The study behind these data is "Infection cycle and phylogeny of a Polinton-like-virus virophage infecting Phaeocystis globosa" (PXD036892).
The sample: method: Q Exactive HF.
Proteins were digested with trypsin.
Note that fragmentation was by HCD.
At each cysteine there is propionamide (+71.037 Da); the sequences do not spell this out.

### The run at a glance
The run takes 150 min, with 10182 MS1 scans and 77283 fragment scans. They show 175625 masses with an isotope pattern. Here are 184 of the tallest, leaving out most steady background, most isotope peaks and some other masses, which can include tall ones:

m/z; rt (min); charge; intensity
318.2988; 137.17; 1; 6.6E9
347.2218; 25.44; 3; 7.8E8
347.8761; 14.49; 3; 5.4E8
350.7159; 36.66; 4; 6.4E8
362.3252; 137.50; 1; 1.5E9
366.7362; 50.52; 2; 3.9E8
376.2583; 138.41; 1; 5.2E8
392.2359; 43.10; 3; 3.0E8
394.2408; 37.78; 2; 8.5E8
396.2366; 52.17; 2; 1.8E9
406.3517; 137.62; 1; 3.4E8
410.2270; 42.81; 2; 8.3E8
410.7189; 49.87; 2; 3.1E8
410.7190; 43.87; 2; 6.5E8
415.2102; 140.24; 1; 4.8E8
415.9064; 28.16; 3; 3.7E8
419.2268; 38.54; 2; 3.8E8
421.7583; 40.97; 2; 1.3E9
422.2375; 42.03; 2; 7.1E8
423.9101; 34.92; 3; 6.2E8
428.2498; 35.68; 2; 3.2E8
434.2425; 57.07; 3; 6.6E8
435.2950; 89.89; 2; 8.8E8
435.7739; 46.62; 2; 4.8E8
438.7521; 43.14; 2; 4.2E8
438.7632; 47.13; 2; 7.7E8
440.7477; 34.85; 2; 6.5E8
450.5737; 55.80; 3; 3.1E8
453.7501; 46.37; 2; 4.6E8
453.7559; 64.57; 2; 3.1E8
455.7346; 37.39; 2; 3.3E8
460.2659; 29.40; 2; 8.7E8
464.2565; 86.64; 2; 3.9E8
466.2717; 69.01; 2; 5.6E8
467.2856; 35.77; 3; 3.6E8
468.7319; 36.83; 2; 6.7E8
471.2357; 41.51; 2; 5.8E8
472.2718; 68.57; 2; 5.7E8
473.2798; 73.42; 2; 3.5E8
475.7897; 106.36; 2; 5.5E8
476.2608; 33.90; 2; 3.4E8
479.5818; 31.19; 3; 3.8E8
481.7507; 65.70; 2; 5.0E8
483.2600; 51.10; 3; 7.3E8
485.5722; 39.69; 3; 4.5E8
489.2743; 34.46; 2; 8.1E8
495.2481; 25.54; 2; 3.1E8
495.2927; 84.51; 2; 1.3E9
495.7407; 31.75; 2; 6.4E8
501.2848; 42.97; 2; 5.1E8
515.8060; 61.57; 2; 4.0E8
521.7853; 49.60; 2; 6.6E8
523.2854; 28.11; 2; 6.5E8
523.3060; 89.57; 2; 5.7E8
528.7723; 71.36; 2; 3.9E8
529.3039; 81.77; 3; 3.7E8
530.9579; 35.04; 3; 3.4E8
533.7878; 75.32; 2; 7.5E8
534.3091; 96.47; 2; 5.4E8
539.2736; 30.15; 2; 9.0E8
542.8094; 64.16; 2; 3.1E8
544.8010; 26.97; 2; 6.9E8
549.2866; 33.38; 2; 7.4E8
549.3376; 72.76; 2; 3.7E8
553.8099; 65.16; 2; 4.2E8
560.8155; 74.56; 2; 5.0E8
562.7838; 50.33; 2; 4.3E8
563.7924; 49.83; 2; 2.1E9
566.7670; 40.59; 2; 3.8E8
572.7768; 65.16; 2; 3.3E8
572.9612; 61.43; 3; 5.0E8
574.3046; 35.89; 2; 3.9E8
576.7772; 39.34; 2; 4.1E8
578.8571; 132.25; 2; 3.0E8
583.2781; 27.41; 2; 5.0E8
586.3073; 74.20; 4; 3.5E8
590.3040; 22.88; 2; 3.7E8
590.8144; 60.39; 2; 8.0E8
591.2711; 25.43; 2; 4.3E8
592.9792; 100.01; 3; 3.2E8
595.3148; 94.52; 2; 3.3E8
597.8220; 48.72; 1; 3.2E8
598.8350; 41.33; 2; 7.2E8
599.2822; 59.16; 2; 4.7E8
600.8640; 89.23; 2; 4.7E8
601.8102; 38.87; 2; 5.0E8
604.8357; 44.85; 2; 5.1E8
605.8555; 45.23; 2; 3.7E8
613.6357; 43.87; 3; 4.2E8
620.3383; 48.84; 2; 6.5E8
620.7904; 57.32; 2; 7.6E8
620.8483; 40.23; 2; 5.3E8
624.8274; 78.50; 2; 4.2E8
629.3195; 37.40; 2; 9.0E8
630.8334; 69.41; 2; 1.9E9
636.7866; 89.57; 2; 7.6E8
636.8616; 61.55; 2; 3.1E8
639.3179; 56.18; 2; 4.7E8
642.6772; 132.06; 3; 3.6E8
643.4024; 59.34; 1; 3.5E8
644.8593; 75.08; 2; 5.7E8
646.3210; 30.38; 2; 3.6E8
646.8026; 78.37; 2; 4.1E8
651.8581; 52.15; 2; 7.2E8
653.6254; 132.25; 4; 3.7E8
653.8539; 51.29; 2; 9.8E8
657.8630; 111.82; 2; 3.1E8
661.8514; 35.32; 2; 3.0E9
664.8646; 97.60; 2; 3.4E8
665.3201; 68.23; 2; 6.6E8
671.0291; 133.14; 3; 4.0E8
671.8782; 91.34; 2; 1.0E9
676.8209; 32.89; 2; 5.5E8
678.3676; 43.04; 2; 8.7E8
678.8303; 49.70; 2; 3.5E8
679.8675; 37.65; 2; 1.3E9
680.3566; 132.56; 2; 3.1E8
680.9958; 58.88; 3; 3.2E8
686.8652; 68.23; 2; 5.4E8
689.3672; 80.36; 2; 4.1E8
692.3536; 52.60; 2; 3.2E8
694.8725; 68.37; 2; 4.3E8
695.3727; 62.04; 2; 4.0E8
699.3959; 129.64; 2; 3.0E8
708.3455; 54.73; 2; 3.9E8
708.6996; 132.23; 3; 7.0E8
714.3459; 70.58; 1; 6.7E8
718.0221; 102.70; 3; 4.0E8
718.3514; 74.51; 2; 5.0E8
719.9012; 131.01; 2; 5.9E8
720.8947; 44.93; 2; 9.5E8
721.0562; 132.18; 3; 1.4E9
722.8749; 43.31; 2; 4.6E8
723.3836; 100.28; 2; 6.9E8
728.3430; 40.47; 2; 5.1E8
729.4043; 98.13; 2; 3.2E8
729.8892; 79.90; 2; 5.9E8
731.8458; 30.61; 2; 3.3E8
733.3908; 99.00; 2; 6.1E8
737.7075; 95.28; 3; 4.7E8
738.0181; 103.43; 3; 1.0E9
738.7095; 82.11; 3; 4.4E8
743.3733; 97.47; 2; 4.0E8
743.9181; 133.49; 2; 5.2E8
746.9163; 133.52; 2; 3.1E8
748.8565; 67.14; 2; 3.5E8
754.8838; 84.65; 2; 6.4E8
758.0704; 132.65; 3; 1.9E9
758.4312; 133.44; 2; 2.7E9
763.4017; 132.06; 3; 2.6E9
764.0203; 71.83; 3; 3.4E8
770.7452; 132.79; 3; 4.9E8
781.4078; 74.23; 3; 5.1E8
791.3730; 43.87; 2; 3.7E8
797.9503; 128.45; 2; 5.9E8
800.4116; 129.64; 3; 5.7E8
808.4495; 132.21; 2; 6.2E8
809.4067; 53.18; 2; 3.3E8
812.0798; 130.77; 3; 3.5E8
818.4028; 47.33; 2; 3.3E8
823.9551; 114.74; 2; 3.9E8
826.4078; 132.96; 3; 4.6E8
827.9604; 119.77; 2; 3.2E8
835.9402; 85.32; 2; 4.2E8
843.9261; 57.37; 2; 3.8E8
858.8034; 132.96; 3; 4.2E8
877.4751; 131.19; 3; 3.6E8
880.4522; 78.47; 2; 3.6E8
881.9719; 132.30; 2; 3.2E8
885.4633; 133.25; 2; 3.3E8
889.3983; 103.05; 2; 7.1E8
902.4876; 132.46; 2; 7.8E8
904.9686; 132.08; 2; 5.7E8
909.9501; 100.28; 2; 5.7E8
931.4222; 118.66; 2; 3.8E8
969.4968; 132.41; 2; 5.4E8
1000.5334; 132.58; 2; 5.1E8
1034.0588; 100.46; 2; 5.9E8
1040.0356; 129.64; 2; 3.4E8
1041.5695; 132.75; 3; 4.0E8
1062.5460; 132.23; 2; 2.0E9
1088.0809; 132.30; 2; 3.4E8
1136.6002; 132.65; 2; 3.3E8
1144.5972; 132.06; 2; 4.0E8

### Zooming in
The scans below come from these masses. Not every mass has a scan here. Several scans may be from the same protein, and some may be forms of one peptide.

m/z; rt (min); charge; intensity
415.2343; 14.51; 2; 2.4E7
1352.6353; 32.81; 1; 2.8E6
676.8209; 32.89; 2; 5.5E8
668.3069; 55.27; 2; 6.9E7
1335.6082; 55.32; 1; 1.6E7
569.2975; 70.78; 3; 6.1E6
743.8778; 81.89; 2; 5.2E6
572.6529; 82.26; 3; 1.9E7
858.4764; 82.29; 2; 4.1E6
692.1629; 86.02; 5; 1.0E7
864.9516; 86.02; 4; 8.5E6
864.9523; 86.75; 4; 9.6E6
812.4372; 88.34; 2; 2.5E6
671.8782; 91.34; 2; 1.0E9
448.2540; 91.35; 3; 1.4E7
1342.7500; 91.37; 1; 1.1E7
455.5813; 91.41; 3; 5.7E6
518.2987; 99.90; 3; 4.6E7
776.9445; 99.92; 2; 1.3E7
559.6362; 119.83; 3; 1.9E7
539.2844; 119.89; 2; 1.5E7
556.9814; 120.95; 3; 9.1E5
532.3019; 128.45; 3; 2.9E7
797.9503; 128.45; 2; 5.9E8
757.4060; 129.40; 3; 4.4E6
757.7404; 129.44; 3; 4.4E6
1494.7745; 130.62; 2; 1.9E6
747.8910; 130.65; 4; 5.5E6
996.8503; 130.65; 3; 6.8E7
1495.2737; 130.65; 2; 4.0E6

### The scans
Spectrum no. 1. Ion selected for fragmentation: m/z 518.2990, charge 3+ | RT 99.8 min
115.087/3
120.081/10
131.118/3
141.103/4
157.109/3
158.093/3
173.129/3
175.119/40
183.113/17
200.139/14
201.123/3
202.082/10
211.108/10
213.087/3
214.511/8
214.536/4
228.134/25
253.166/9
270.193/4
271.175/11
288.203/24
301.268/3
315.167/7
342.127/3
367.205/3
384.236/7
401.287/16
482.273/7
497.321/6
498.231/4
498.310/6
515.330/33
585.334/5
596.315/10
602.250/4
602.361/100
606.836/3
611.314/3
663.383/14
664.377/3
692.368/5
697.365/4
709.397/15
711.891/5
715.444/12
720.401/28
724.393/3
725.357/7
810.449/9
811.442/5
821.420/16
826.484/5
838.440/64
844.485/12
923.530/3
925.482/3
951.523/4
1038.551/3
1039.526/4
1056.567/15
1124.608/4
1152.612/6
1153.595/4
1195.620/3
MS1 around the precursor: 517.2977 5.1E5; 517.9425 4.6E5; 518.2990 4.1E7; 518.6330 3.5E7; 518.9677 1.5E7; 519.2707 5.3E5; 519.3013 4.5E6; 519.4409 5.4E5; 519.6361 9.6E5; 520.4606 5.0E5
Best match: INIRPDEISNIIR (0.99)
Peaks accounted for:
m/z 157.109: y1-H2O
m/z 158.093: y1-NH3
m/z 173.129: IS-CO internal
m/z 175.119: y1
m/z 183.113: IS-H2O internal
m/z 200.139: a2
m/z 201.123: IS internal
m/z 202.082: SN internal
m/z 211.108: b2-NH3
m/z 213.087: PD internal
m/z 228.134: b2
m/z 270.193: y2-H2O
m/z 271.175: y2-NH3
m/z 288.203: y2
m/z 315.167: ISN internal
m/z 342.127: PDE internal
m/z 384.236: NIR internal
m/z 401.287: y3
m/z 482.273: IRPD internal
m/z 497.321: b4
m/z 498.231: RPDE internal
m/z 515.330: y4
m/z 585.334: y5-NH3
m/z 602.361: y5
m/z 606.836: y10++
m/z 663.383: y11++
m/z 692.368: b6-NH3
m/z 709.397: b6
m/z 711.891: y12-NH3++
m/z 715.444: y6
m/z 720.401: y12++
m/z 810.449: a7
m/z 821.420: b7-NH3
m/z 826.484: y7-H2O
m/z 838.440: b7
m/z 844.485: y7
m/z 923.530: a8
m/z 951.523: b8
m/z 1038.551: b9
m/z 1056.567: y9

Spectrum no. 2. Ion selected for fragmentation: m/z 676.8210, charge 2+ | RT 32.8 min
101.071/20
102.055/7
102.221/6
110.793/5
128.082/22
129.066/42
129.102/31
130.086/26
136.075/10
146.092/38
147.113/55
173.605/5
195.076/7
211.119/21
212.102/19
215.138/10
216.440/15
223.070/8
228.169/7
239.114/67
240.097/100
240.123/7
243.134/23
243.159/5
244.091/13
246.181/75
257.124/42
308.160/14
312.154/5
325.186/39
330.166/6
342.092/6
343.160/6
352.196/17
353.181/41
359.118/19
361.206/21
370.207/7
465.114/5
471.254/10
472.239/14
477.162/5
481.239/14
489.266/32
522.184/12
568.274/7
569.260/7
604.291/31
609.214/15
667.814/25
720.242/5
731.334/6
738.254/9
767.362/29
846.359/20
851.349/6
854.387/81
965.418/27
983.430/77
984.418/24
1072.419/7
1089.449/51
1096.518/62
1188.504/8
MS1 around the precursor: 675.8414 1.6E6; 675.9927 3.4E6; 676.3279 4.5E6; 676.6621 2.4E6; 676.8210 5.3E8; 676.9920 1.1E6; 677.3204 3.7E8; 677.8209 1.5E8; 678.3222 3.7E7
Best match: QQIESYDQDVK (0.99)
Peaks accounted for:
m/z 101.071: a1
m/z 102.055: imm(E)
m/z 129.102: y1-H2O
m/z 130.086: y1-NH3
m/z 136.075: imm(Y)
m/z 147.113: y1
m/z 215.138: IE-CO internal
m/z 228.169: y2-H2O
m/z 239.114: b2-H2O
m/z 240.097: b2-NH3
m/z 243.134: IE internal
m/z 244.091: DQ internal
m/z 246.181: y2
m/z 257.124: b2
m/z 312.154: IES-H2O internal
m/z 330.166: IES internal
m/z 343.160: QDV internal
m/z 352.196: b3-H2O
m/z 353.181: b3-NH3
m/z 359.118: DQD internal
m/z 361.206: y3
m/z 370.207: b3
m/z 471.254: y4-H2O
m/z 472.239: y4-NH3
m/z 481.239: b4-H2O
m/z 489.266: y4
m/z 522.184: YDQD internal
m/z 568.274: b5-H2O
m/z 569.260: b5-NH3
m/z 604.291: y5
m/z 667.814: precursor-H2O++
m/z 731.334: b6-H2O
m/z 767.362: y6
m/z 846.359: b7-H2O
m/z 854.387: y7
m/z 965.418: y8-H2O
m/z 983.430: y8
m/z 1089.449: b9-H2O
m/z 1096.518: y9
m/z 1188.504: b10-H2O

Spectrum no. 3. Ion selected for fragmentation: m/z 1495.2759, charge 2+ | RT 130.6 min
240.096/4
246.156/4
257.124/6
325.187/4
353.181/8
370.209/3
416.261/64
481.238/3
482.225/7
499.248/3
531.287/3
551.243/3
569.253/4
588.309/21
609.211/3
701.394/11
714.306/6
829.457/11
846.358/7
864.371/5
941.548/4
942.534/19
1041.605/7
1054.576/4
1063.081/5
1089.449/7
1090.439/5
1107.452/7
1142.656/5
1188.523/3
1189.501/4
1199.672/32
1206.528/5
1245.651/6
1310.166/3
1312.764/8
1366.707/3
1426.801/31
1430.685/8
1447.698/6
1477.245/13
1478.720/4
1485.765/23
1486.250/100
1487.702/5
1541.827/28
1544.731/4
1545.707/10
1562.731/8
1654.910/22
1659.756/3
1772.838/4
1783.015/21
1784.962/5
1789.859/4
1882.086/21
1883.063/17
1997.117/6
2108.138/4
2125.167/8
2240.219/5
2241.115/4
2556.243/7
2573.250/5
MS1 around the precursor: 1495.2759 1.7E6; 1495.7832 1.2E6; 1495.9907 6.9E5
Best match: QQIESYDQDVKIDNIGTVLQIGDGIAR isolated at M+1 (0.99)
Peaks accounted for:
m/z 240.096: b2-NH3
m/z 246.156: y2
m/z 257.124: b2
m/z 353.181: b3-NH3
m/z 370.209: b3
m/z 416.261: y4
m/z 481.238: b4-H2O
m/z 482.225: b4-NH3
m/z 499.248: b4
m/z 531.287: y5
m/z 569.253: b5-NH3
m/z 588.309: y6
m/z 701.394: y7
m/z 829.457: y8
m/z 846.358: b7-H2O
m/z 864.371: b7
m/z 941.548: y18++
m/z 942.534: y9
m/z 1041.605: y10
m/z 1054.576: y20-NH3++
m/z 1063.081: y20++
m/z 1089.449: b9-H2O
m/z 1090.439: b9-NH3
m/z 1107.452: b9
m/z 1142.656: y11
m/z 1188.523: b10-H2O
m/z 1189.501: b10-NH3
m/z 1199.672: y12
m/z 1206.528: b10
m/z 1245.651: y23++
m/z 1310.166: y24++
m/z 1312.764: y13
m/z 1366.707: y25++
m/z 1426.801: y14
m/z 1430.685: b12-NH3
m/z 1447.698: b12
m/z 1485.765: precursor-H2O++
m/z 1486.250: precursor-NH3++
m/z 1541.827: y15
m/z 1544.731: b13-H2O
m/z 1545.707: b13-NH3
m/z 1562.731: b13
m/z 1654.910: y16
m/z 1659.756: b14-NH3
m/z 1772.838: b15-NH3
m/z 1783.015: y17
m/z 1789.859: b15
m/z 1882.086: y18
m/z 1997.117: y19
m/z 2108.138: y20-NH3
m/z 2125.167: y20
m/z 2556.243: b23-NH3
m/z 2573.250: b23

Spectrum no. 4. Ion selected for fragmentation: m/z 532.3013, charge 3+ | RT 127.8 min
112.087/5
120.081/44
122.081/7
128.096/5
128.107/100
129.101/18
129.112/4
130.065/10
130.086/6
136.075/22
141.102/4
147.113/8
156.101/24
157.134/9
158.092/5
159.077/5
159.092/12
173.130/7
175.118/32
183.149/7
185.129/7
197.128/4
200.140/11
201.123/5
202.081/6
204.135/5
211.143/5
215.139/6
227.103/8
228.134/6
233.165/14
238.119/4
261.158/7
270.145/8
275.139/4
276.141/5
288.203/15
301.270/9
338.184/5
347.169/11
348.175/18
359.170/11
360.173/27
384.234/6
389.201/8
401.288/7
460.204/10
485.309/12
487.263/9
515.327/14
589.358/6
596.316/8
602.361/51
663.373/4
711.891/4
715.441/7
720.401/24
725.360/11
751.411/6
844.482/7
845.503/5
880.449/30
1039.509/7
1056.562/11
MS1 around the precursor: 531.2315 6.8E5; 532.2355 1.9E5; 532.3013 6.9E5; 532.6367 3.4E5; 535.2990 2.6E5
Against scan 1, this peptide measures about 42.01 Da heavier. Recurring here: that scan's y3, y4, y5, y6, y7, y9, y11++ and y12++. Shifted by that mass: that scan's b2 to 270.145, b6 to 751.411, b7 to 880.449.
Best match: [Acetyl]-INIRPDEISNIIR (0.99)
Peaks accounted for:
m/z 112.087: imm(R-NH3)
m/z 128.107: a1
m/z 129.112: imm(R)
m/z 156.101: b1
m/z 158.092: y1-NH3
m/z 173.130: IS-CO internal
m/z 175.118: y1
m/z 200.140: NI-CO internal
m/z 201.123: IS internal
m/z 202.081: SN internal
m/z 228.134: NI internal
m/z 261.158: b4-H2O++
m/z 270.145: b2
m/z 288.203: y2
m/z 384.234: NIR internal
m/z 401.288: y3
m/z 515.327: y4
m/z 602.361: y5
m/z 663.373: y11++
m/z 711.891: y12-NH3++
m/z 715.441: y6
m/z 720.401: y12++
m/z 751.411: b6
m/z 844.482: y7
m/z 880.449: b7
m/z 1056.562: y9

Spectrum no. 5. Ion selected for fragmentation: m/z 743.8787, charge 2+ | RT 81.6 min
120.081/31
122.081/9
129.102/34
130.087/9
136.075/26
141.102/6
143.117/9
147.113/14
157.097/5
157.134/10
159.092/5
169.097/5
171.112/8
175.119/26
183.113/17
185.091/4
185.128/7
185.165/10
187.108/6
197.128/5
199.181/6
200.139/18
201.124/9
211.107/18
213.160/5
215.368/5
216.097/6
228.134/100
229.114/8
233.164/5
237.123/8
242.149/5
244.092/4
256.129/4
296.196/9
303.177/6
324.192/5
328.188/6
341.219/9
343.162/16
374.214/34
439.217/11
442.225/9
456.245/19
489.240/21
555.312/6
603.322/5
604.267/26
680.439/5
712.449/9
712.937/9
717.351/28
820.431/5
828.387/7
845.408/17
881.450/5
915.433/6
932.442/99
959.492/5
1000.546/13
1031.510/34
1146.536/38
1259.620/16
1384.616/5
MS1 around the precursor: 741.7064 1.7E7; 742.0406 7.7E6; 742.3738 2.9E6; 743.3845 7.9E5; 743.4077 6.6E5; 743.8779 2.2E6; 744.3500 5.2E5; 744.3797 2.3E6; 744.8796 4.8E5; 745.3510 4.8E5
Best match: LNLN[Deamidated]VSQIDDAGAR (0.99)
Peaks accounted for:
m/z 169.097: VS-H2O internal
m/z 175.119: y1
m/z 187.108: VS internal
m/z 200.139: a2
m/z 211.107: b2-NH3
m/z 216.097: SQ internal
m/z 228.134: b2
m/z 242.149: QI internal
m/z 244.092: DAG internal
m/z 303.177: y3
m/z 324.192: b3-NH3
m/z 328.188: LN[Deamidated]V internal
m/z 341.219: b3
m/z 343.162: NLN[Deamidated] internal
m/z 374.214: y4
m/z 439.217: b4-NH3
m/z 456.245: b4
m/z 489.240: y5
m/z 555.312: b5
m/z 604.267: y6
m/z 717.351: y7
m/z 828.387: y8-NH3
m/z 845.408: y8
m/z 932.442: y9
m/z 1031.510: y10
m/z 1146.536: y11
m/z 1259.620: y12

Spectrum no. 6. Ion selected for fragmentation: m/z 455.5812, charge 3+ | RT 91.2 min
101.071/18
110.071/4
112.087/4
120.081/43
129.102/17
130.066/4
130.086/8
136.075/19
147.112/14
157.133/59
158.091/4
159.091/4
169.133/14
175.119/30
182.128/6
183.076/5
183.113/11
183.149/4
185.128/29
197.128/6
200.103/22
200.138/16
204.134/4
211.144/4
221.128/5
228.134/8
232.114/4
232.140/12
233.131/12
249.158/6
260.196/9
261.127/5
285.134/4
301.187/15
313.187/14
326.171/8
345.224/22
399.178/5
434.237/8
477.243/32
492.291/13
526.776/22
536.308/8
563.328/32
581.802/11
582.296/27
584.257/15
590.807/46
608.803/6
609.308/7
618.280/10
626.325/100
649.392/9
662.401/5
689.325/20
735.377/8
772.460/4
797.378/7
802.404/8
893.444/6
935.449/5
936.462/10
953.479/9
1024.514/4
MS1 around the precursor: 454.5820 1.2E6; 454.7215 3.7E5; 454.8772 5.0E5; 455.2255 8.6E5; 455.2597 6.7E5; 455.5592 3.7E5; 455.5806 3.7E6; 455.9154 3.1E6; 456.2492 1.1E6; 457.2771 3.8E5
Best match: IAQVPVGDAFLGR and a sodium ion in place of a proton (+21.982 Da), position not fixed by the fragments (0.90)
Peaks accounted for:
m/z 101.071: imm(Q)
m/z 112.087: imm(R-NH3)
m/z 120.081: imm(F)
m/z 157.133: a2
m/z 158.091: y1-NH3
m/z 169.133: VP-CO internal
m/z 175.119: y1
m/z 185.128: b2
m/z 197.128: VP internal
m/z 200.103: AQ internal
m/z 200.138: QV-CO internal
m/z 228.134: QV internal
m/z 232.140: y2
m/z 313.187: b3
m/z 345.224: y3
m/z 477.243: y9++
m/z 492.291: y4
m/z 526.776: y10++
m/z 563.328: y5
m/z 581.802: y11-H2O++
m/z 582.296: y11-NH3++
m/z 590.807: y11++
m/z 626.325: y12++
m/z 802.404: b8
m/z 953.479: y9

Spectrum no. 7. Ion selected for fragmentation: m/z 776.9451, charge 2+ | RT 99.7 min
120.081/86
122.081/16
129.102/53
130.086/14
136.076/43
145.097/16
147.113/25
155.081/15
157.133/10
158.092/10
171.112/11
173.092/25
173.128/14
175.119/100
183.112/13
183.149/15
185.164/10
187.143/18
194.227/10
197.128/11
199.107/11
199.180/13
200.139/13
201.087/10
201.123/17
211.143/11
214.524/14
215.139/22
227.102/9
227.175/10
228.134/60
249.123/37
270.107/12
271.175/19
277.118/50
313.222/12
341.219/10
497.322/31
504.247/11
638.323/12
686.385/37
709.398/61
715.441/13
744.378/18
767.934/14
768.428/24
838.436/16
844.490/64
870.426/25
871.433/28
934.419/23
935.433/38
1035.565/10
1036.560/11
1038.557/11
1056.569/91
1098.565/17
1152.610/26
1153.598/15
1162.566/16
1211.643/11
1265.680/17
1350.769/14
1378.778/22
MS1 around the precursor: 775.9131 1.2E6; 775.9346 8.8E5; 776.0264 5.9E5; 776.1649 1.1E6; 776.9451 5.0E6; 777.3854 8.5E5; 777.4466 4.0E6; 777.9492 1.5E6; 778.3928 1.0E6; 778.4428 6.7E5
The same neutral mass as scan 1, at another charge and at about the same time. Recurring here: that scan's b4, b6, b7, b9, y1, y6, y7 and y9.
Best match: INIRPDEISNIIR (0.99)
Peaks accounted for:
m/z 158.092: y1-NH3
m/z 173.128: IS-CO internal
m/z 175.119: y1
m/z 183.112: IS-H2O internal
m/z 199.180: II-CO internal
m/z 200.139: a2
m/z 201.123: IS internal
m/z 227.175: II internal
m/z 228.134: b2
m/z 271.175: y2-NH3
m/z 313.222: a3
m/z 341.219: b3
m/z 497.322: b4
m/z 709.398: b6
m/z 715.441: y6
m/z 767.934: precursor-H2O++
m/z 768.428: precursor-NH3++
m/z 838.436: b7
m/z 844.490: y7
m/z 1038.557: b9
m/z 1056.569: y9
m/z 1152.610: b10
m/z 1265.680: b11
m/z 1350.769: a12
m/z 1378.778: b12

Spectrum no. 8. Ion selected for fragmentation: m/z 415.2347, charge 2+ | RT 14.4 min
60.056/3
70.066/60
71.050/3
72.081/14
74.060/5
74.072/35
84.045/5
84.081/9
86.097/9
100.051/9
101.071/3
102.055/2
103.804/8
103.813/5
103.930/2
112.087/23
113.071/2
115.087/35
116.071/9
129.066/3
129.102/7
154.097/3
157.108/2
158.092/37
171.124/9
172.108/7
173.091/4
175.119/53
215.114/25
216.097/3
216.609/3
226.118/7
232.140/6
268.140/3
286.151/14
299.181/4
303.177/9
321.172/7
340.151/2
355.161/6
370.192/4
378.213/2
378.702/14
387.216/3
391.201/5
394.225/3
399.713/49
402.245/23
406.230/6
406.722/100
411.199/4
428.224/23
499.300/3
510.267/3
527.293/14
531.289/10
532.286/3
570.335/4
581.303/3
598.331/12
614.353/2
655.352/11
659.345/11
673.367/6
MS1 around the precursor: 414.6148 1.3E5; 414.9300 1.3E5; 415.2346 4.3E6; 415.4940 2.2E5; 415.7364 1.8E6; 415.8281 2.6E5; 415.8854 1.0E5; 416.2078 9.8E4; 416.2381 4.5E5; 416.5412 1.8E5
Best match: RAAEVAGR (0.99)
Peaks accounted for:
m/z 72.081: imm(V)
m/z 84.045: imm(E-H2O)
m/z 101.071: AG-CO internal
m/z 102.055: imm(E)
m/z 112.087: imm(R-NH3)
m/z 129.066: AG internal
m/z 157.108: y1-H2O
m/z 158.092: y1-NH3
m/z 175.119: y1
m/z 215.114: y2-NH3
m/z 232.140: y2
m/z 286.151: y3-NH3
m/z 299.181: b3
m/z 303.177: y3
m/z 402.245: y4
m/z 406.230: precursor-H2O++
m/z 406.722: precursor-NH3++
m/z 411.199: b4-NH3
m/z 428.224: b4
m/z 499.300: a5
m/z 510.267: b5-NH3
m/z 527.293: b5
m/z 531.289: y5
m/z 570.335: a6
m/z 581.303: b6-NH3
m/z 598.331: b6
m/z 655.352: b7
m/z 673.367: y7

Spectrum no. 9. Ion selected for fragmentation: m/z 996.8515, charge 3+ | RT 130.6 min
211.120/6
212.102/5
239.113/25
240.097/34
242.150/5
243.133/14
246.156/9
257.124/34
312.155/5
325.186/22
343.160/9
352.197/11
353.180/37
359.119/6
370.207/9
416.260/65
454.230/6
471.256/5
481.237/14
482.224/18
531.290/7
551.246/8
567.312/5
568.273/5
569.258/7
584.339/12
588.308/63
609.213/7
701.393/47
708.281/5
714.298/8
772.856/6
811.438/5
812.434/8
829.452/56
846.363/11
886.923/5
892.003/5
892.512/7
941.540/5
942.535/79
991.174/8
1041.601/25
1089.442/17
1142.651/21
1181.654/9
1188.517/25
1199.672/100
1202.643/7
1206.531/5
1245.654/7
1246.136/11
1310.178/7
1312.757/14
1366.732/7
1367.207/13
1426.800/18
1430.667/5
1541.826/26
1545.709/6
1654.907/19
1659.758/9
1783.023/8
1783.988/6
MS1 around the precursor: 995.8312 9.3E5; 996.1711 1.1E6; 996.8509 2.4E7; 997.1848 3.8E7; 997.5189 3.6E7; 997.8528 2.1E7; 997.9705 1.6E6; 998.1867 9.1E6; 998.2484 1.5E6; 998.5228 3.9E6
Relative to scan 2, the neutral mass is about 1635.91 Da heavier. The peaks in common include scan 2's b2 and b3. Shifted by that mass: scan 2's y1 to 1783.023 (y17 here).
Best match: QQIESYDQDVKIDNIGTVLQIGDGIAR (0.99)
Peaks accounted for:
m/z 239.113: b2-H2O
m/z 240.097: b2-NH3
m/z 242.150: QI internal
m/z 243.133: IE internal
m/z 246.156: y2
m/z 257.124: b2
m/z 343.160: QDV internal
m/z 352.197: b3-H2O
m/z 353.180: b3-NH3
m/z 359.119: DQD internal
m/z 370.207: b3
m/z 416.260: y4
m/z 471.256: QDVK internal
m/z 481.237: b4-H2O
m/z 482.224: b4-NH3
m/z 531.290: y5
m/z 568.273: b5-H2O
m/z 569.258: b5-NH3
m/z 588.308: y6
m/z 701.393: y7
m/z 772.856: b13-H2O++
m/z 811.438: y8-H2O
m/z 812.434: y8-NH3
m/z 829.452: y8
m/z 846.363: b7-H2O
m/z 886.923: b15-NH3++
m/z 892.003: y17++
m/z 892.512: y17++ M+1
m/z 941.540: y18++
m/z 942.535: y9
m/z 991.174: precursor-NH3+++
m/z 1041.601: y10
m/z 1089.442: b9-H2O
m/z 1142.651: y11
m/z 1181.654: y12-H2O
m/z 1188.517: b10-H2O
m/z 1199.672: y12
m/z 1206.531: b10
m/z 1245.654: y23++
m/z 1310.178: y24++
m/z 1312.757: y13
m/z 1426.800: y14
m/z 1430.667: b12-NH3
m/z 1541.826: y15
m/z 1545.709: b13-NH3
m/z 1654.907: y16
m/z 1659.758: b14-NH3
m/z 1783.023: y17

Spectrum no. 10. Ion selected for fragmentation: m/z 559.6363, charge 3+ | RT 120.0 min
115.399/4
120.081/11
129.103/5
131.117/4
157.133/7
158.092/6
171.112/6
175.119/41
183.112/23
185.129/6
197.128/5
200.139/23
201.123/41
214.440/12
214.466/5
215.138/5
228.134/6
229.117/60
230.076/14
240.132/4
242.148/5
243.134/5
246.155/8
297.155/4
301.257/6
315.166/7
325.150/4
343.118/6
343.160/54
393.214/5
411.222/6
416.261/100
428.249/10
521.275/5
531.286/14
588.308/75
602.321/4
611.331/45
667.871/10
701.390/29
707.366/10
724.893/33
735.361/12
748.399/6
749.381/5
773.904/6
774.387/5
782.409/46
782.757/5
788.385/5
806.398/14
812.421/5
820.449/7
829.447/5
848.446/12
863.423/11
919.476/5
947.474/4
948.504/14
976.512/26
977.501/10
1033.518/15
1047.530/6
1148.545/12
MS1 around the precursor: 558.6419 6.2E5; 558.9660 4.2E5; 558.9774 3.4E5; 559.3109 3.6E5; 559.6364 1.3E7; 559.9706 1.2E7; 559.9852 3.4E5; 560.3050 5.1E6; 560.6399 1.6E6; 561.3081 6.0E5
Best match: not identified

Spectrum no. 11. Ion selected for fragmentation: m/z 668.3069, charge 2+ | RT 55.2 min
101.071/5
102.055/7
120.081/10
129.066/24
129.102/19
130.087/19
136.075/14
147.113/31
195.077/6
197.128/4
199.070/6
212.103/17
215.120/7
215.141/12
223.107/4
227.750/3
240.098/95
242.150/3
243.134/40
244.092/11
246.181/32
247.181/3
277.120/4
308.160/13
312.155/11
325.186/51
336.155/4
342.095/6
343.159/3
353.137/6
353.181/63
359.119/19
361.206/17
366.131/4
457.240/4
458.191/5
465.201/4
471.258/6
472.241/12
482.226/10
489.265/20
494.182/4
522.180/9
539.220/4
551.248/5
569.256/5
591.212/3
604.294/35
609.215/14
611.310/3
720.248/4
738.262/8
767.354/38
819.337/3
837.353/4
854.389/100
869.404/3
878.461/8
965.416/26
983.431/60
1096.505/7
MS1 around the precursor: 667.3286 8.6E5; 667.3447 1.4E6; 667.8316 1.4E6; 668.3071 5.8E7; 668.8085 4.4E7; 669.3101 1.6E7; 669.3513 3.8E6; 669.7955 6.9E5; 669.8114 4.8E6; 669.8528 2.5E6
Relative to scan 2, the neutral mass is about 17.03 Da lighter. Recurring here: that scan's y2, y3, y4, y5, y6, y7, y8 and y9. Shifted by that mass: scan 2's b2 to 240.098, b3 to 353.181.
Best match: [Gln->pyro-Glu]-QQIESYDQDVK (0.99)
Peaks accounted for:
m/z 101.071: imm(Q)
m/z 102.055: imm(E)
m/z 129.102: y1-H2O
m/z 130.087: y1-NH3
m/z 136.075: imm(Y)
m/z 147.113: y1
m/z 212.103: a2
m/z 215.141: IE-CO internal
m/z 240.098: b2
m/z 242.150: QI internal
m/z 243.134: IE internal
m/z 244.092: DQ internal
m/z 246.181: y2
m/z 325.186: a3
m/z 336.155: b3-NH3
m/z 343.159: QDV internal
m/z 353.181: b3
m/z 359.119: DQD internal
m/z 361.206: y3
m/z 366.131: SYD internal
m/z 458.191: DQDV internal
m/z 465.201: b4-NH3
m/z 471.258: y4-H2O
m/z 472.241: y4-NH3
m/z 482.226: b4
m/z 489.265: y4
m/z 522.180: YDQD internal
m/z 551.248: b5-H2O
m/z 569.256: b5
m/z 604.294: y5
m/z 767.354: y6
m/z 854.389: y7
m/z 965.416: y8-H2O
m/z 983.431: y8
m/z 1096.505: y9

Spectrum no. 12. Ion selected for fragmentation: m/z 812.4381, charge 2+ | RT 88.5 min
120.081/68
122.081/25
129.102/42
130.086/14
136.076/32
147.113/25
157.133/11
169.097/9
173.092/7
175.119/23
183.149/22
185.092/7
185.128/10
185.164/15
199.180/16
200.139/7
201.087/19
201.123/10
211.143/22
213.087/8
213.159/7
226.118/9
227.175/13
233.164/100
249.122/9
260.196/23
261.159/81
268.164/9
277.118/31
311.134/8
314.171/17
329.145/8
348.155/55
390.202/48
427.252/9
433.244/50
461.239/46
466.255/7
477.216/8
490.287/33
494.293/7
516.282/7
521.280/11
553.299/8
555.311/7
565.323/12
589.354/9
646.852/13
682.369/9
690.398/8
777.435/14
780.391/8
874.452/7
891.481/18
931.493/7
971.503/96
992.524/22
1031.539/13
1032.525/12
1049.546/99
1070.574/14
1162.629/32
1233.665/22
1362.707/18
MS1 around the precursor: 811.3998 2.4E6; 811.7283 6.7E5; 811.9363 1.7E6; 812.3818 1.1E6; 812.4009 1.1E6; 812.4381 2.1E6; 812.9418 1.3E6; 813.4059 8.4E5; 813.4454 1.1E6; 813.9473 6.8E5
Best match: IFEALGTNSTVTELK isolated at M+1 (0.99)
Peaks accounted for:
m/z 120.081: imm(F)
m/z 129.102: y1-H2O
m/z 130.086: y1-NH3
m/z 147.113: y1
m/z 157.133: AL-CO internal
m/z 173.092: EA-CO internal
m/z 185.128: AL internal
m/z 201.087: EA internal
m/z 201.123: TV internal
m/z 233.164: a2
m/z 249.122: FE-CO internal
m/z 260.196: y2
m/z 261.159: b2
m/z 277.118: FE internal
m/z 314.171: EAL internal
m/z 348.155: FEA internal
m/z 390.202: b3
m/z 433.244: a4
m/z 461.239: b4
m/z 490.287: y4
m/z 589.354: y5
m/z 690.398: y6
m/z 777.435: y7
m/z 874.452: y8-NH3
m/z 891.481: y8
m/z 992.524: y9
m/z 1031.539: y10-H2O
m/z 1032.525: y10-NH3
m/z 1049.546: y10
m/z 1162.629: y11
m/z 1233.665: y12
m/z 1362.707: y13

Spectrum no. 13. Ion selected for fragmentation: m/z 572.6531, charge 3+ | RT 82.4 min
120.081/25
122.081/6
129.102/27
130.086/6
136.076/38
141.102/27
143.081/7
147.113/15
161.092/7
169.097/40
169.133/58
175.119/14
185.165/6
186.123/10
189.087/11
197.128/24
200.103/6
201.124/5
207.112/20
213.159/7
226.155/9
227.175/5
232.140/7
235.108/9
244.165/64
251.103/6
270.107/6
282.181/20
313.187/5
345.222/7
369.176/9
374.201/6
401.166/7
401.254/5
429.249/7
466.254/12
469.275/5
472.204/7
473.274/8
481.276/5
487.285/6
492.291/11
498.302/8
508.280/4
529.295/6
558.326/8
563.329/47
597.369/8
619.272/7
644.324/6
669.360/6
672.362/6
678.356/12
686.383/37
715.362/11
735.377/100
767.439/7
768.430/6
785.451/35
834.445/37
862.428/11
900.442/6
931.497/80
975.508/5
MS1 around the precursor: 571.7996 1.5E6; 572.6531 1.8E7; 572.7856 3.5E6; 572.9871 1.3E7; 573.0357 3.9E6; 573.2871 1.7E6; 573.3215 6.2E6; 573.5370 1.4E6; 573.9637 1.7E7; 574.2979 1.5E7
Compared with scan 6, this peptide measures about 351.22 Da heavier. Shared peaks include that scan's y1, y2, y3, y4 and y5.
Best match: STGKIAQVPVGDAFLGR (0.99)
Peaks accounted for:
m/z 120.081: imm(F)
m/z 161.092: a2
m/z 169.133: VP-CO internal
m/z 175.119: y1
m/z 186.123: GK internal
m/z 189.087: b2
m/z 197.128: VP internal
m/z 200.103: AQ internal
m/z 232.140: y2
m/z 313.187: IAQ internal
m/z 345.222: y3
m/z 369.176: PVGD internal
m/z 374.201: b4
m/z 466.254: y9++
m/z 469.275: b5-H2O
m/z 487.285: b5
m/z 492.291: y4
m/z 558.326: b6
m/z 563.329: y5
m/z 669.360: b7-NH3
m/z 678.356: y6
m/z 686.383: b7
m/z 735.377: y7
m/z 767.439: b8-H2O
m/z 768.430: b8-NH3
m/z 785.451: b8
m/z 834.445: y8
m/z 931.497: y9

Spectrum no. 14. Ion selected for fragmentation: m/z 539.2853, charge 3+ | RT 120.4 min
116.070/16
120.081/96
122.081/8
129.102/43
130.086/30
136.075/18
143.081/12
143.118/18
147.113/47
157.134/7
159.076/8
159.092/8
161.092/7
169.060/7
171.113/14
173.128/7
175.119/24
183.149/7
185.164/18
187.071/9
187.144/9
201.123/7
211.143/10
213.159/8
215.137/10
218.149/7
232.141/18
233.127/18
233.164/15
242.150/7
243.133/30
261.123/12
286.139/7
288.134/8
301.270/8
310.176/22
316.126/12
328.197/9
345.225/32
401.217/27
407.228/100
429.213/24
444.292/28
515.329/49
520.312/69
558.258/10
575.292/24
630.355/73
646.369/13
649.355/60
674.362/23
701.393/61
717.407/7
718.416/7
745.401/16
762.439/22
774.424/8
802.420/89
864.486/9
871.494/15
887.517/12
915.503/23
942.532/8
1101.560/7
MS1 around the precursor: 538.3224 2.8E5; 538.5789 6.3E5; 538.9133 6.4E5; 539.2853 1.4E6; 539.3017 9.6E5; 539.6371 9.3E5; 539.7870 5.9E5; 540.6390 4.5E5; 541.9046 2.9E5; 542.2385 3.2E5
Best match: unassigned

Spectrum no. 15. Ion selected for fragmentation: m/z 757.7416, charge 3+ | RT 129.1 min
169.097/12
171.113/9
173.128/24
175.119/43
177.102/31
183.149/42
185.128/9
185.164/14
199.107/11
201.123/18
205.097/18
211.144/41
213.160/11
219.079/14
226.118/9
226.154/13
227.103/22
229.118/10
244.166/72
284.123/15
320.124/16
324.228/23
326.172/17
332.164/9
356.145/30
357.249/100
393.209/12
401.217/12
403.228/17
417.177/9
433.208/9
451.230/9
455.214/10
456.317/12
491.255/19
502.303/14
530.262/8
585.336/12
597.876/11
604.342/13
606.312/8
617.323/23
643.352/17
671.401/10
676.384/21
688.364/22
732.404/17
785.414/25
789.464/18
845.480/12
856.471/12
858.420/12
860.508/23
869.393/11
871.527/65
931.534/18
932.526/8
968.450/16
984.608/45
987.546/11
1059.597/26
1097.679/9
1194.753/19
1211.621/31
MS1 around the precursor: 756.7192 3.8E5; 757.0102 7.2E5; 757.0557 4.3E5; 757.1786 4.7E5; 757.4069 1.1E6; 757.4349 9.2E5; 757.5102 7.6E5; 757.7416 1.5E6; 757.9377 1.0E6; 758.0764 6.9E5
Best match: KFPFGVLAAQPEEVGEDLVPK isolated at M+1 (0.90)
Peaks accounted for:
m/z 226.154: y2-H2O
m/z 244.166: y2
m/z 356.145: PEE internal
m/z 401.217: PFGV internal
m/z 455.214: PEEV internal
m/z 456.317: y4
m/z 585.336: PFGVLA internal
m/z 606.312: y11++
m/z 643.352: b12++
m/z 676.384: b6
m/z 789.464: b7
m/z 856.471: y8
m/z 860.508: b8
m/z 931.534: b9
m/z 1059.597: b10
m/z 1211.621: y11

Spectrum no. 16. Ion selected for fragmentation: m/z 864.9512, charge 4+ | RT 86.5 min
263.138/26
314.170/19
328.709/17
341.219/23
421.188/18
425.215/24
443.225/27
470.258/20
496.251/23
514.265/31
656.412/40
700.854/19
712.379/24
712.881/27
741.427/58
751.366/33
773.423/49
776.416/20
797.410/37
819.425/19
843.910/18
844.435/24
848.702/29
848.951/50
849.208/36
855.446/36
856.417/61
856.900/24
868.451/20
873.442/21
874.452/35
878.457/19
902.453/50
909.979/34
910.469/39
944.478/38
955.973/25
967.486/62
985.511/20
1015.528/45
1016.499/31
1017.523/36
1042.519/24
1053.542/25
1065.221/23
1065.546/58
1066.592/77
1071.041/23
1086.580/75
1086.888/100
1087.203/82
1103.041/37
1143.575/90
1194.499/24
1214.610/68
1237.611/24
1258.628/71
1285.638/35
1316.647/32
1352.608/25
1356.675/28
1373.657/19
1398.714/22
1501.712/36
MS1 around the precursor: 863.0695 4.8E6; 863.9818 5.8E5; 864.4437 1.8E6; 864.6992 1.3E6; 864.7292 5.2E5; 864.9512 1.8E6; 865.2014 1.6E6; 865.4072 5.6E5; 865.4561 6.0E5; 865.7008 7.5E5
Best match: VVDSLARPIDGKGDVDASDSRLVESM[Oxidation]APGIITR isolated at M+1 (0.90)
Peaks accounted for:
m/z 314.170: b3
m/z 328.709: y6++
m/z 656.412: y6
m/z 712.379: b14++
m/z 712.881: b14++ M+1
m/z 741.427: b7
m/z 773.423: y14++
m/z 797.410: y23+++
m/z 819.425: b16++
m/z 848.702: precursor-CH4SO++++
m/z 848.951: precursor-CH4SO++++ M+1
m/z 849.208: precursor-CH4SO++++ M+2
m/z 873.442: y25+++
m/z 874.452: y16++
m/z 909.979: y17++
m/z 910.469: b26+++
m/z 944.478: y9-NH3
m/z 955.973: b19++
m/z 967.486: y18++
m/z 1065.546: y20-H2O++
m/z 1066.592: b10
m/z 1071.041: y21-CH4SO++
m/z 1103.041: y21++
m/z 1356.675: b26-NH3++

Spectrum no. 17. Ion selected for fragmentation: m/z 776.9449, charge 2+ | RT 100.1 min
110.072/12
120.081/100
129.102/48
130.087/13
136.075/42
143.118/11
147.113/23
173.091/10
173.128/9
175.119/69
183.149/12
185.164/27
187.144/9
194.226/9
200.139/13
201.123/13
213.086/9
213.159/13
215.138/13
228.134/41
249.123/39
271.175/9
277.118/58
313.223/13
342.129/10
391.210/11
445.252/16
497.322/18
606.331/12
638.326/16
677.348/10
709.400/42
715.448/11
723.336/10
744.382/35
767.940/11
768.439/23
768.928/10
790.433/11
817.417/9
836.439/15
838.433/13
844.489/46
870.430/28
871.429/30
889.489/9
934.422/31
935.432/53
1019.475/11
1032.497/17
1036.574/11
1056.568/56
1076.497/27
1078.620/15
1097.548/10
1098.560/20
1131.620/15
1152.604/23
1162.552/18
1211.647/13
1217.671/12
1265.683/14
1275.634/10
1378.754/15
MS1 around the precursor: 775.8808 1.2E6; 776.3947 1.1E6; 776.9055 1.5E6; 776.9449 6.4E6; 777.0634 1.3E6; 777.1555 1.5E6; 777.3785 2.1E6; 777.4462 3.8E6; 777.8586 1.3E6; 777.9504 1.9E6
The same neutral mass as scan 1, at another charge and at about the same time. Recurring here: that scan's b2, b4, b6, b7, y1, y6, y7 and y9.
Best match: INIRPDEISNIIR (0.99)
Peaks accounted for:
m/z 175.119: y1
m/z 200.139: a2
m/z 228.134: b2
m/z 271.175: y2-NH3
m/z 313.223: a3
m/z 342.129: PDE internal
m/z 497.322: b4
m/z 709.400: b6
m/z 715.448: y6
m/z 767.940: precursor-H2O++
m/z 838.433: b7
m/z 844.489: y7
m/z 1056.568: y9
m/z 1152.604: b10
m/z 1265.683: b11

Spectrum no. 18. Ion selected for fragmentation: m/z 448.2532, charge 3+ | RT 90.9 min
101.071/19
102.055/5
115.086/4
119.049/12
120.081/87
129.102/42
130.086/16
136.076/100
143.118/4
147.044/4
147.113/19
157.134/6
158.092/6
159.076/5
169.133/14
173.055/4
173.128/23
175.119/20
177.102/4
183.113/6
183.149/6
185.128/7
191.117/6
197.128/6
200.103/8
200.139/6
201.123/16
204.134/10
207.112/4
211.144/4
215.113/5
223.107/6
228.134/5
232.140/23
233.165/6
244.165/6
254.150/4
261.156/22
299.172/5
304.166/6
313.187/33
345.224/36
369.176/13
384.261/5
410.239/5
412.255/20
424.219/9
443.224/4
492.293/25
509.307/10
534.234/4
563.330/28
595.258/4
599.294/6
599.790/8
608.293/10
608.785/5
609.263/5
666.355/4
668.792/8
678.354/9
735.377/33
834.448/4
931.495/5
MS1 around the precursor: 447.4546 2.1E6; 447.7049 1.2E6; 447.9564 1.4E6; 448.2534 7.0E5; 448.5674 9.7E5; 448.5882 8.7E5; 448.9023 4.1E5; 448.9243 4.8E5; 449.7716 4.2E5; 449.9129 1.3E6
Compared with scan 6, this peptide measures about 21.98 Da lighter. The peaks in common include scan 6's b2, b3, y1, y2, y3, y4 and y5. Moved by the same mass: scan 6's y9 to 931.495.
Best match: IAQVPVGDAFLGR (0.99)
Peaks accounted for:
m/z 101.071: imm(Q)
m/z 120.081: imm(F)
m/z 157.134: a2
m/z 158.092: y1-NH3
m/z 169.133: VP-CO internal
m/z 173.055: GD internal
m/z 175.119: y1
m/z 185.128: b2
m/z 197.128: VP internal
m/z 200.103: AQ internal
m/z 200.139: QV-CO internal
m/z 215.113: y2-NH3
m/z 228.134: QV internal
m/z 232.140: y2
m/z 254.150: PVG internal
m/z 299.172: AQV internal
m/z 313.187: b3
m/z 345.224: y3
m/z 369.176: PVGD internal
m/z 384.261: a4
m/z 412.255: b4
m/z 492.293: y4
m/z 509.307: b5
m/z 563.330: y5
m/z 678.354: y6
m/z 735.377: y7
m/z 834.448: y8
m/z 931.495: y9

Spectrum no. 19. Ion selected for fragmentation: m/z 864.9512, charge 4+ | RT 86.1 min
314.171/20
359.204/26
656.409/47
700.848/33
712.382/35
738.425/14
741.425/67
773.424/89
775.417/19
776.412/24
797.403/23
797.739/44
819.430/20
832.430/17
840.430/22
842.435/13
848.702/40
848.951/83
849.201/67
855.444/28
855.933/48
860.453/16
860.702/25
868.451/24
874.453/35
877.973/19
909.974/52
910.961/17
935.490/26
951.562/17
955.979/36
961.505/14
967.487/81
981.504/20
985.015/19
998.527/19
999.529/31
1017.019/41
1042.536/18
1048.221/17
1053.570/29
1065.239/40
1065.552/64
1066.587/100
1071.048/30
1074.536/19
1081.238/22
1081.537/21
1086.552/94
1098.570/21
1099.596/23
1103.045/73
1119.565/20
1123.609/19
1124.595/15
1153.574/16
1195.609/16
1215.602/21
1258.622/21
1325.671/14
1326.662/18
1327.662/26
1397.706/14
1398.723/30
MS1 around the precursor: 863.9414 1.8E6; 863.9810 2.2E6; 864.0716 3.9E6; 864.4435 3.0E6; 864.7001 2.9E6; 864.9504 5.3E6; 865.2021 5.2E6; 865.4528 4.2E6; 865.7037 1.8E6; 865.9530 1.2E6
Best match: VVDSLARPIDGKGDVDASDSRLVESM[Oxidation]APGIITR isolated at M+1 (0.98)
Peaks accounted for:
m/z 314.171: b3
m/z 656.409: y6
m/z 712.382: b14++
m/z 741.425: b7
m/z 773.424: y14++
m/z 797.403: y23+++
m/z 797.739: y23+++ M+1
m/z 819.430: b16++
m/z 832.430: b24+++
m/z 848.702: precursor-CH4SO++++
m/z 848.951: precursor-CH4SO++++ M+1
m/z 849.201: precursor-CH4SO++++ M+2
m/z 874.453: y16++
m/z 877.973: y17-CH4SO++
m/z 909.974: y17++
m/z 935.490: y18-CH4SO++
m/z 951.562: b9
m/z 955.979: b19++
m/z 961.505: y9
m/z 967.487: y18++
m/z 981.504: y28+++
m/z 985.015: y19-CH4SO++
m/z 1017.019: y19++
m/z 1042.536: y20-CH4SO++
m/z 1066.587: b10
m/z 1071.048: y21-CH4SO++
m/z 1074.536: y20++
m/z 1086.552: y31+++
m/z 1103.045: y21++
m/z 1119.565: y32+++
m/z 1123.609: b11
m/z 1195.609: y23++

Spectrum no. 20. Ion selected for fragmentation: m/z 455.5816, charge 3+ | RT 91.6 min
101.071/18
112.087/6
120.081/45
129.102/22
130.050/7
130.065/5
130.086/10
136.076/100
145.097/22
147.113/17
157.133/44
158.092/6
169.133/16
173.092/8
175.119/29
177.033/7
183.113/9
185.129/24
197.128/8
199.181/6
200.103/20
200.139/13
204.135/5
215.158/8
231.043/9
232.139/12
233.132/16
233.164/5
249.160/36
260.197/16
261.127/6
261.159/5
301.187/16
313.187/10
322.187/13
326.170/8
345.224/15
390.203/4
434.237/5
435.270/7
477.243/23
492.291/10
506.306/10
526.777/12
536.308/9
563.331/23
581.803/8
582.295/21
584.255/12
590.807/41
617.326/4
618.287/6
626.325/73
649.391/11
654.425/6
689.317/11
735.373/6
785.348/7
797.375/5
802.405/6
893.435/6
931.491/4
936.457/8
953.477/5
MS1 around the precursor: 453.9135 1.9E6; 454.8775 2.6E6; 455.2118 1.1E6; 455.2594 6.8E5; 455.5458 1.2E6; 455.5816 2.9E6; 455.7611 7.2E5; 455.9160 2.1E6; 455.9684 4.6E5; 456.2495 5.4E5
The same precursor as scan 6 and at about the same time. Shared peaks include scan 6's y3, y4, y5, y9, y9++, y10++, y11++ and y12++.
Best match: IAQVPVGDAFLGR with a sodium ion in place of a proton (+21.982 Da); the site is not settled (0.90)
Peaks accounted for:
m/z 101.071: imm(Q)
m/z 112.087: imm(R-NH3)
m/z 120.081: imm(F)
m/z 157.133: a2
m/z 158.092: y1-NH3
m/z 169.133: VP-CO internal
m/z 175.119: y1
m/z 185.129: b2
m/z 197.128: VP internal
m/z 200.103: AQ internal
m/z 232.139: y2
m/z 233.164: FL-CO internal
m/z 261.159: FL internal
m/z 313.187: b3
m/z 345.224: y3
m/z 477.243: y9++
m/z 492.291: y4
m/z 526.777: y10++
m/z 563.331: y5
m/z 581.803: y11-H2O++
m/z 582.295: y11-NH3++
m/z 590.807: y11++
m/z 617.326: y12-H2O++
m/z 626.325: y12++
m/z 802.405: b8
m/z 936.457: y9-NH3
m/z 953.477: y9

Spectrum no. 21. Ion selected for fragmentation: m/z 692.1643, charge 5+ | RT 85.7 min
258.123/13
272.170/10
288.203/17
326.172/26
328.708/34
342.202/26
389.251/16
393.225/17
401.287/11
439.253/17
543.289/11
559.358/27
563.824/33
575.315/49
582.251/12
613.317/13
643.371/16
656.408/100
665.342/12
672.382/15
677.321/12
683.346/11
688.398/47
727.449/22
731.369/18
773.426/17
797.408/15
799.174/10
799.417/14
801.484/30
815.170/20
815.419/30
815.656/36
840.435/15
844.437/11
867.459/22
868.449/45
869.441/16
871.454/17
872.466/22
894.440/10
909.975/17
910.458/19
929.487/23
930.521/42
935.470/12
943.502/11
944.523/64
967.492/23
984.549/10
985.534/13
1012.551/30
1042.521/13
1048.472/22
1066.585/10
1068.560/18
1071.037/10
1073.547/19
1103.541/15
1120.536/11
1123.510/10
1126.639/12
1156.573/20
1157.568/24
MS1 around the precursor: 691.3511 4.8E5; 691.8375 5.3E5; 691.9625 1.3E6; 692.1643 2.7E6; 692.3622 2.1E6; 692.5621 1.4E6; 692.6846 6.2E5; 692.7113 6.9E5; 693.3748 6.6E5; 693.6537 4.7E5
Best match: VVDSLARPIDGKGDVDASDSRLVESM[Oxidation]APGIITR isolated at M+1 (0.90)
Peaks accounted for:
m/z 326.172: PID internal
m/z 328.708: y6++
m/z 342.202: LVE internal
m/z 389.251: y3
m/z 559.358: y5
m/z 656.408: y6
m/z 727.449: y7
m/z 773.426: y14++
m/z 797.408: y23+++
m/z 909.975: y17++
m/z 910.458: b26+++
m/z 943.502: y9-H2O
m/z 967.492: y18++
m/z 1066.585: b10

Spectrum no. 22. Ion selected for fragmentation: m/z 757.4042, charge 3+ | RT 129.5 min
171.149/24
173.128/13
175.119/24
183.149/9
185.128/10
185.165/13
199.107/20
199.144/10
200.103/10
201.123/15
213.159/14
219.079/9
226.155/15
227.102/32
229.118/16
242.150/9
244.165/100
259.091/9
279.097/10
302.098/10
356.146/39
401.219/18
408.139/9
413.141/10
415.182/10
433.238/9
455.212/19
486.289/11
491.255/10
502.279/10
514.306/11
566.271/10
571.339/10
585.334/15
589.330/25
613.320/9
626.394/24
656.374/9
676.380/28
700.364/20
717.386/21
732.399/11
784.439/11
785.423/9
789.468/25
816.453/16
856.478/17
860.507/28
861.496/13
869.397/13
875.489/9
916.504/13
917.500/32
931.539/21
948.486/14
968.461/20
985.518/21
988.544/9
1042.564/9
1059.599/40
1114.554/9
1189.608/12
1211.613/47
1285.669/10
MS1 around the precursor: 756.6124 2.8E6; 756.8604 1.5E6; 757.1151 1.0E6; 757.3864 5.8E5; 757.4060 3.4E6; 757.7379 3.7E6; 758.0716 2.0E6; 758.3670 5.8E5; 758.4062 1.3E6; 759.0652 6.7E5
Best match: KFPFGVLAAQPEEVGEDLVPK (0.99)
Peaks accounted for:
m/z 226.155: y2-H2O
m/z 244.165: y2
m/z 302.098: GED internal
m/z 356.146: PEE internal
m/z 401.219: PFGV internal
m/z 415.182: EEVG internal
m/z 455.212: PEEV internal
m/z 502.279: b4-H2O
m/z 514.306: PFGVL internal
m/z 571.339: y5
m/z 676.380: b6
m/z 789.468: b7
m/z 856.478: y8
m/z 860.507: b8
m/z 931.539: b9
m/z 985.518: y9
m/z 1042.564: b10-NH3
m/z 1059.599: b10
m/z 1114.554: y10
m/z 1211.613: y11

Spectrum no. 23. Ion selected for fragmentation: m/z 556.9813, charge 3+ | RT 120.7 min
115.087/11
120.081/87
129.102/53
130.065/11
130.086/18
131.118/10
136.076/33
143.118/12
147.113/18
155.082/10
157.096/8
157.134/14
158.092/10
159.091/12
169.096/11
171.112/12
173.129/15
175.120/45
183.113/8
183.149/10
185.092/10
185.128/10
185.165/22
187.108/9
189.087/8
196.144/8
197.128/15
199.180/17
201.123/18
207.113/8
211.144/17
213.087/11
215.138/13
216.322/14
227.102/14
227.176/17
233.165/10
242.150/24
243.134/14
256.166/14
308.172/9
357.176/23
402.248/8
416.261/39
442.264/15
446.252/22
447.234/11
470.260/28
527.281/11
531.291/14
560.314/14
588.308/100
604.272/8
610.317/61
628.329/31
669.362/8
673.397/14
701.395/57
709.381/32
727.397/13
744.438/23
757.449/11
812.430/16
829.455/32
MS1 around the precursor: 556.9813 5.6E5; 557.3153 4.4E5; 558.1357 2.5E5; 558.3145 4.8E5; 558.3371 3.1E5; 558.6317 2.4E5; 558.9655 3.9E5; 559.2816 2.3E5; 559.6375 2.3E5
Best match: unassigned

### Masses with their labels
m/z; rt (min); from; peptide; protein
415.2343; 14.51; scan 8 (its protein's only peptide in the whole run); RAAEVAGR; J domain-containing protein (A0A7S0EPV0) (rests on one peptide)
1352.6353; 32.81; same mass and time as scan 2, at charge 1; QQIESYDQDVK; atpA
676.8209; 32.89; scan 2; QQIESYDQDVK; atpA
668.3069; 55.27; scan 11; [Gln->pyro-Glu]-QQIESYDQDVK; atpA
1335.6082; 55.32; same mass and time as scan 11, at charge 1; [Gln->pyro-Glu]-QQIESYDQDVK; atpA
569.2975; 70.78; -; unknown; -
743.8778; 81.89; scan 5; LNLN[Deamidated]VSQIDDAGAR; Uncharacterized protein (A0A7S0DY54)
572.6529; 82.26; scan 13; STGKIAQVPVGDAFLGR; atpA
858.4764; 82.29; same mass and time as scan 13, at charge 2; STGKIAQVPVGDAFLGR; atpA
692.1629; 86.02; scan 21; VVDSLARPIDGKGDVDASDSRLVESM[Oxidation]APGIITR isolated at M+1; atpA
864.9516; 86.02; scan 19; VVDSLARPIDGKGDVDASDSRLVESM[Oxidation]APGIITR isolated at M+1; atpA
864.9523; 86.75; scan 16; VVDSLARPIDGKGDVDASDSRLVESM[Oxidation]APGIITR isolated at M+1; atpA
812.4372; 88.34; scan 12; IFEALGTNSTVTELK isolated at M+1; Uncharacterized protein (A0A7S0DY54)
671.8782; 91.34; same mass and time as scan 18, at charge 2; IAQVPVGDAFLGR; atpA
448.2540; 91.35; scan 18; IAQVPVGDAFLGR; atpA
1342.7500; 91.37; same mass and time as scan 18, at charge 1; IAQVPVGDAFLGR; atpA
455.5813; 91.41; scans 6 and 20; IAQVPVGDAFLGR + a sodium ion in place of a proton (+21.982 Da) (site open); atpA
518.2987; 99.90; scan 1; INIRPDEISNIIR; atpA
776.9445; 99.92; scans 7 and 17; INIRPDEISNIIR; atpA
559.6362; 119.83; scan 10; unknown; -
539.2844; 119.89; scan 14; unknown; -
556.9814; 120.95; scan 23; unknown; -
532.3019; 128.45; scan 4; [Acetyl]-INIRPDEISNIIR; atpA
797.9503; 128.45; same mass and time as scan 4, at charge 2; [Acetyl]-INIRPDEISNIIR; atpA
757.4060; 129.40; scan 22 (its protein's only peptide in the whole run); KFPFGVLAAQPEEVGEDLVPK; Uncharacterized protein (A0A7S0HM88) (rests on one peptide)
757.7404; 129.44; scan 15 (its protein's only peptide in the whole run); KFPFGVLAAQPEEVGEDLVPK isolated at M+1; Uncharacterized protein (A0A7S0HM88) (rests on one peptide)
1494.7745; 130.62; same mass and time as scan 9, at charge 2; QQIESYDQDVKIDNIGTVLQIGDGIAR; atpA
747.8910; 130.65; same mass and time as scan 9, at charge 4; QQIESYDQDVKIDNIGTVLQIGDGIAR; atpA
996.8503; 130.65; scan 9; QQIESYDQDVKIDNIGTVLQIGDGIAR; atpA
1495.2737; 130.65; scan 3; QQIESYDQDVKIDNIGTVLQIGDGIAR isolated at M+1; atpA

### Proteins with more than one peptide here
- Scans 1, 2, 3, 4, 6, 7, 9, 11, 13, 16, 17, 18, 19, 20 and 21: 6 peptides of ATP synthase subunit alpha, chloroplastic (atpA, R9ZVT0, Phaeocystis globosa). These scans cover residues 2-41 and 91-140 of its 501 residues.
- Scans 5 and 12: 2 peptides of Uncharacterized protein (PANT1444_LOCUS352, A0A7S0DY54, Phaeocystis antarctica). These scans cover residues 124-138 and 219-232 of its 272 residues.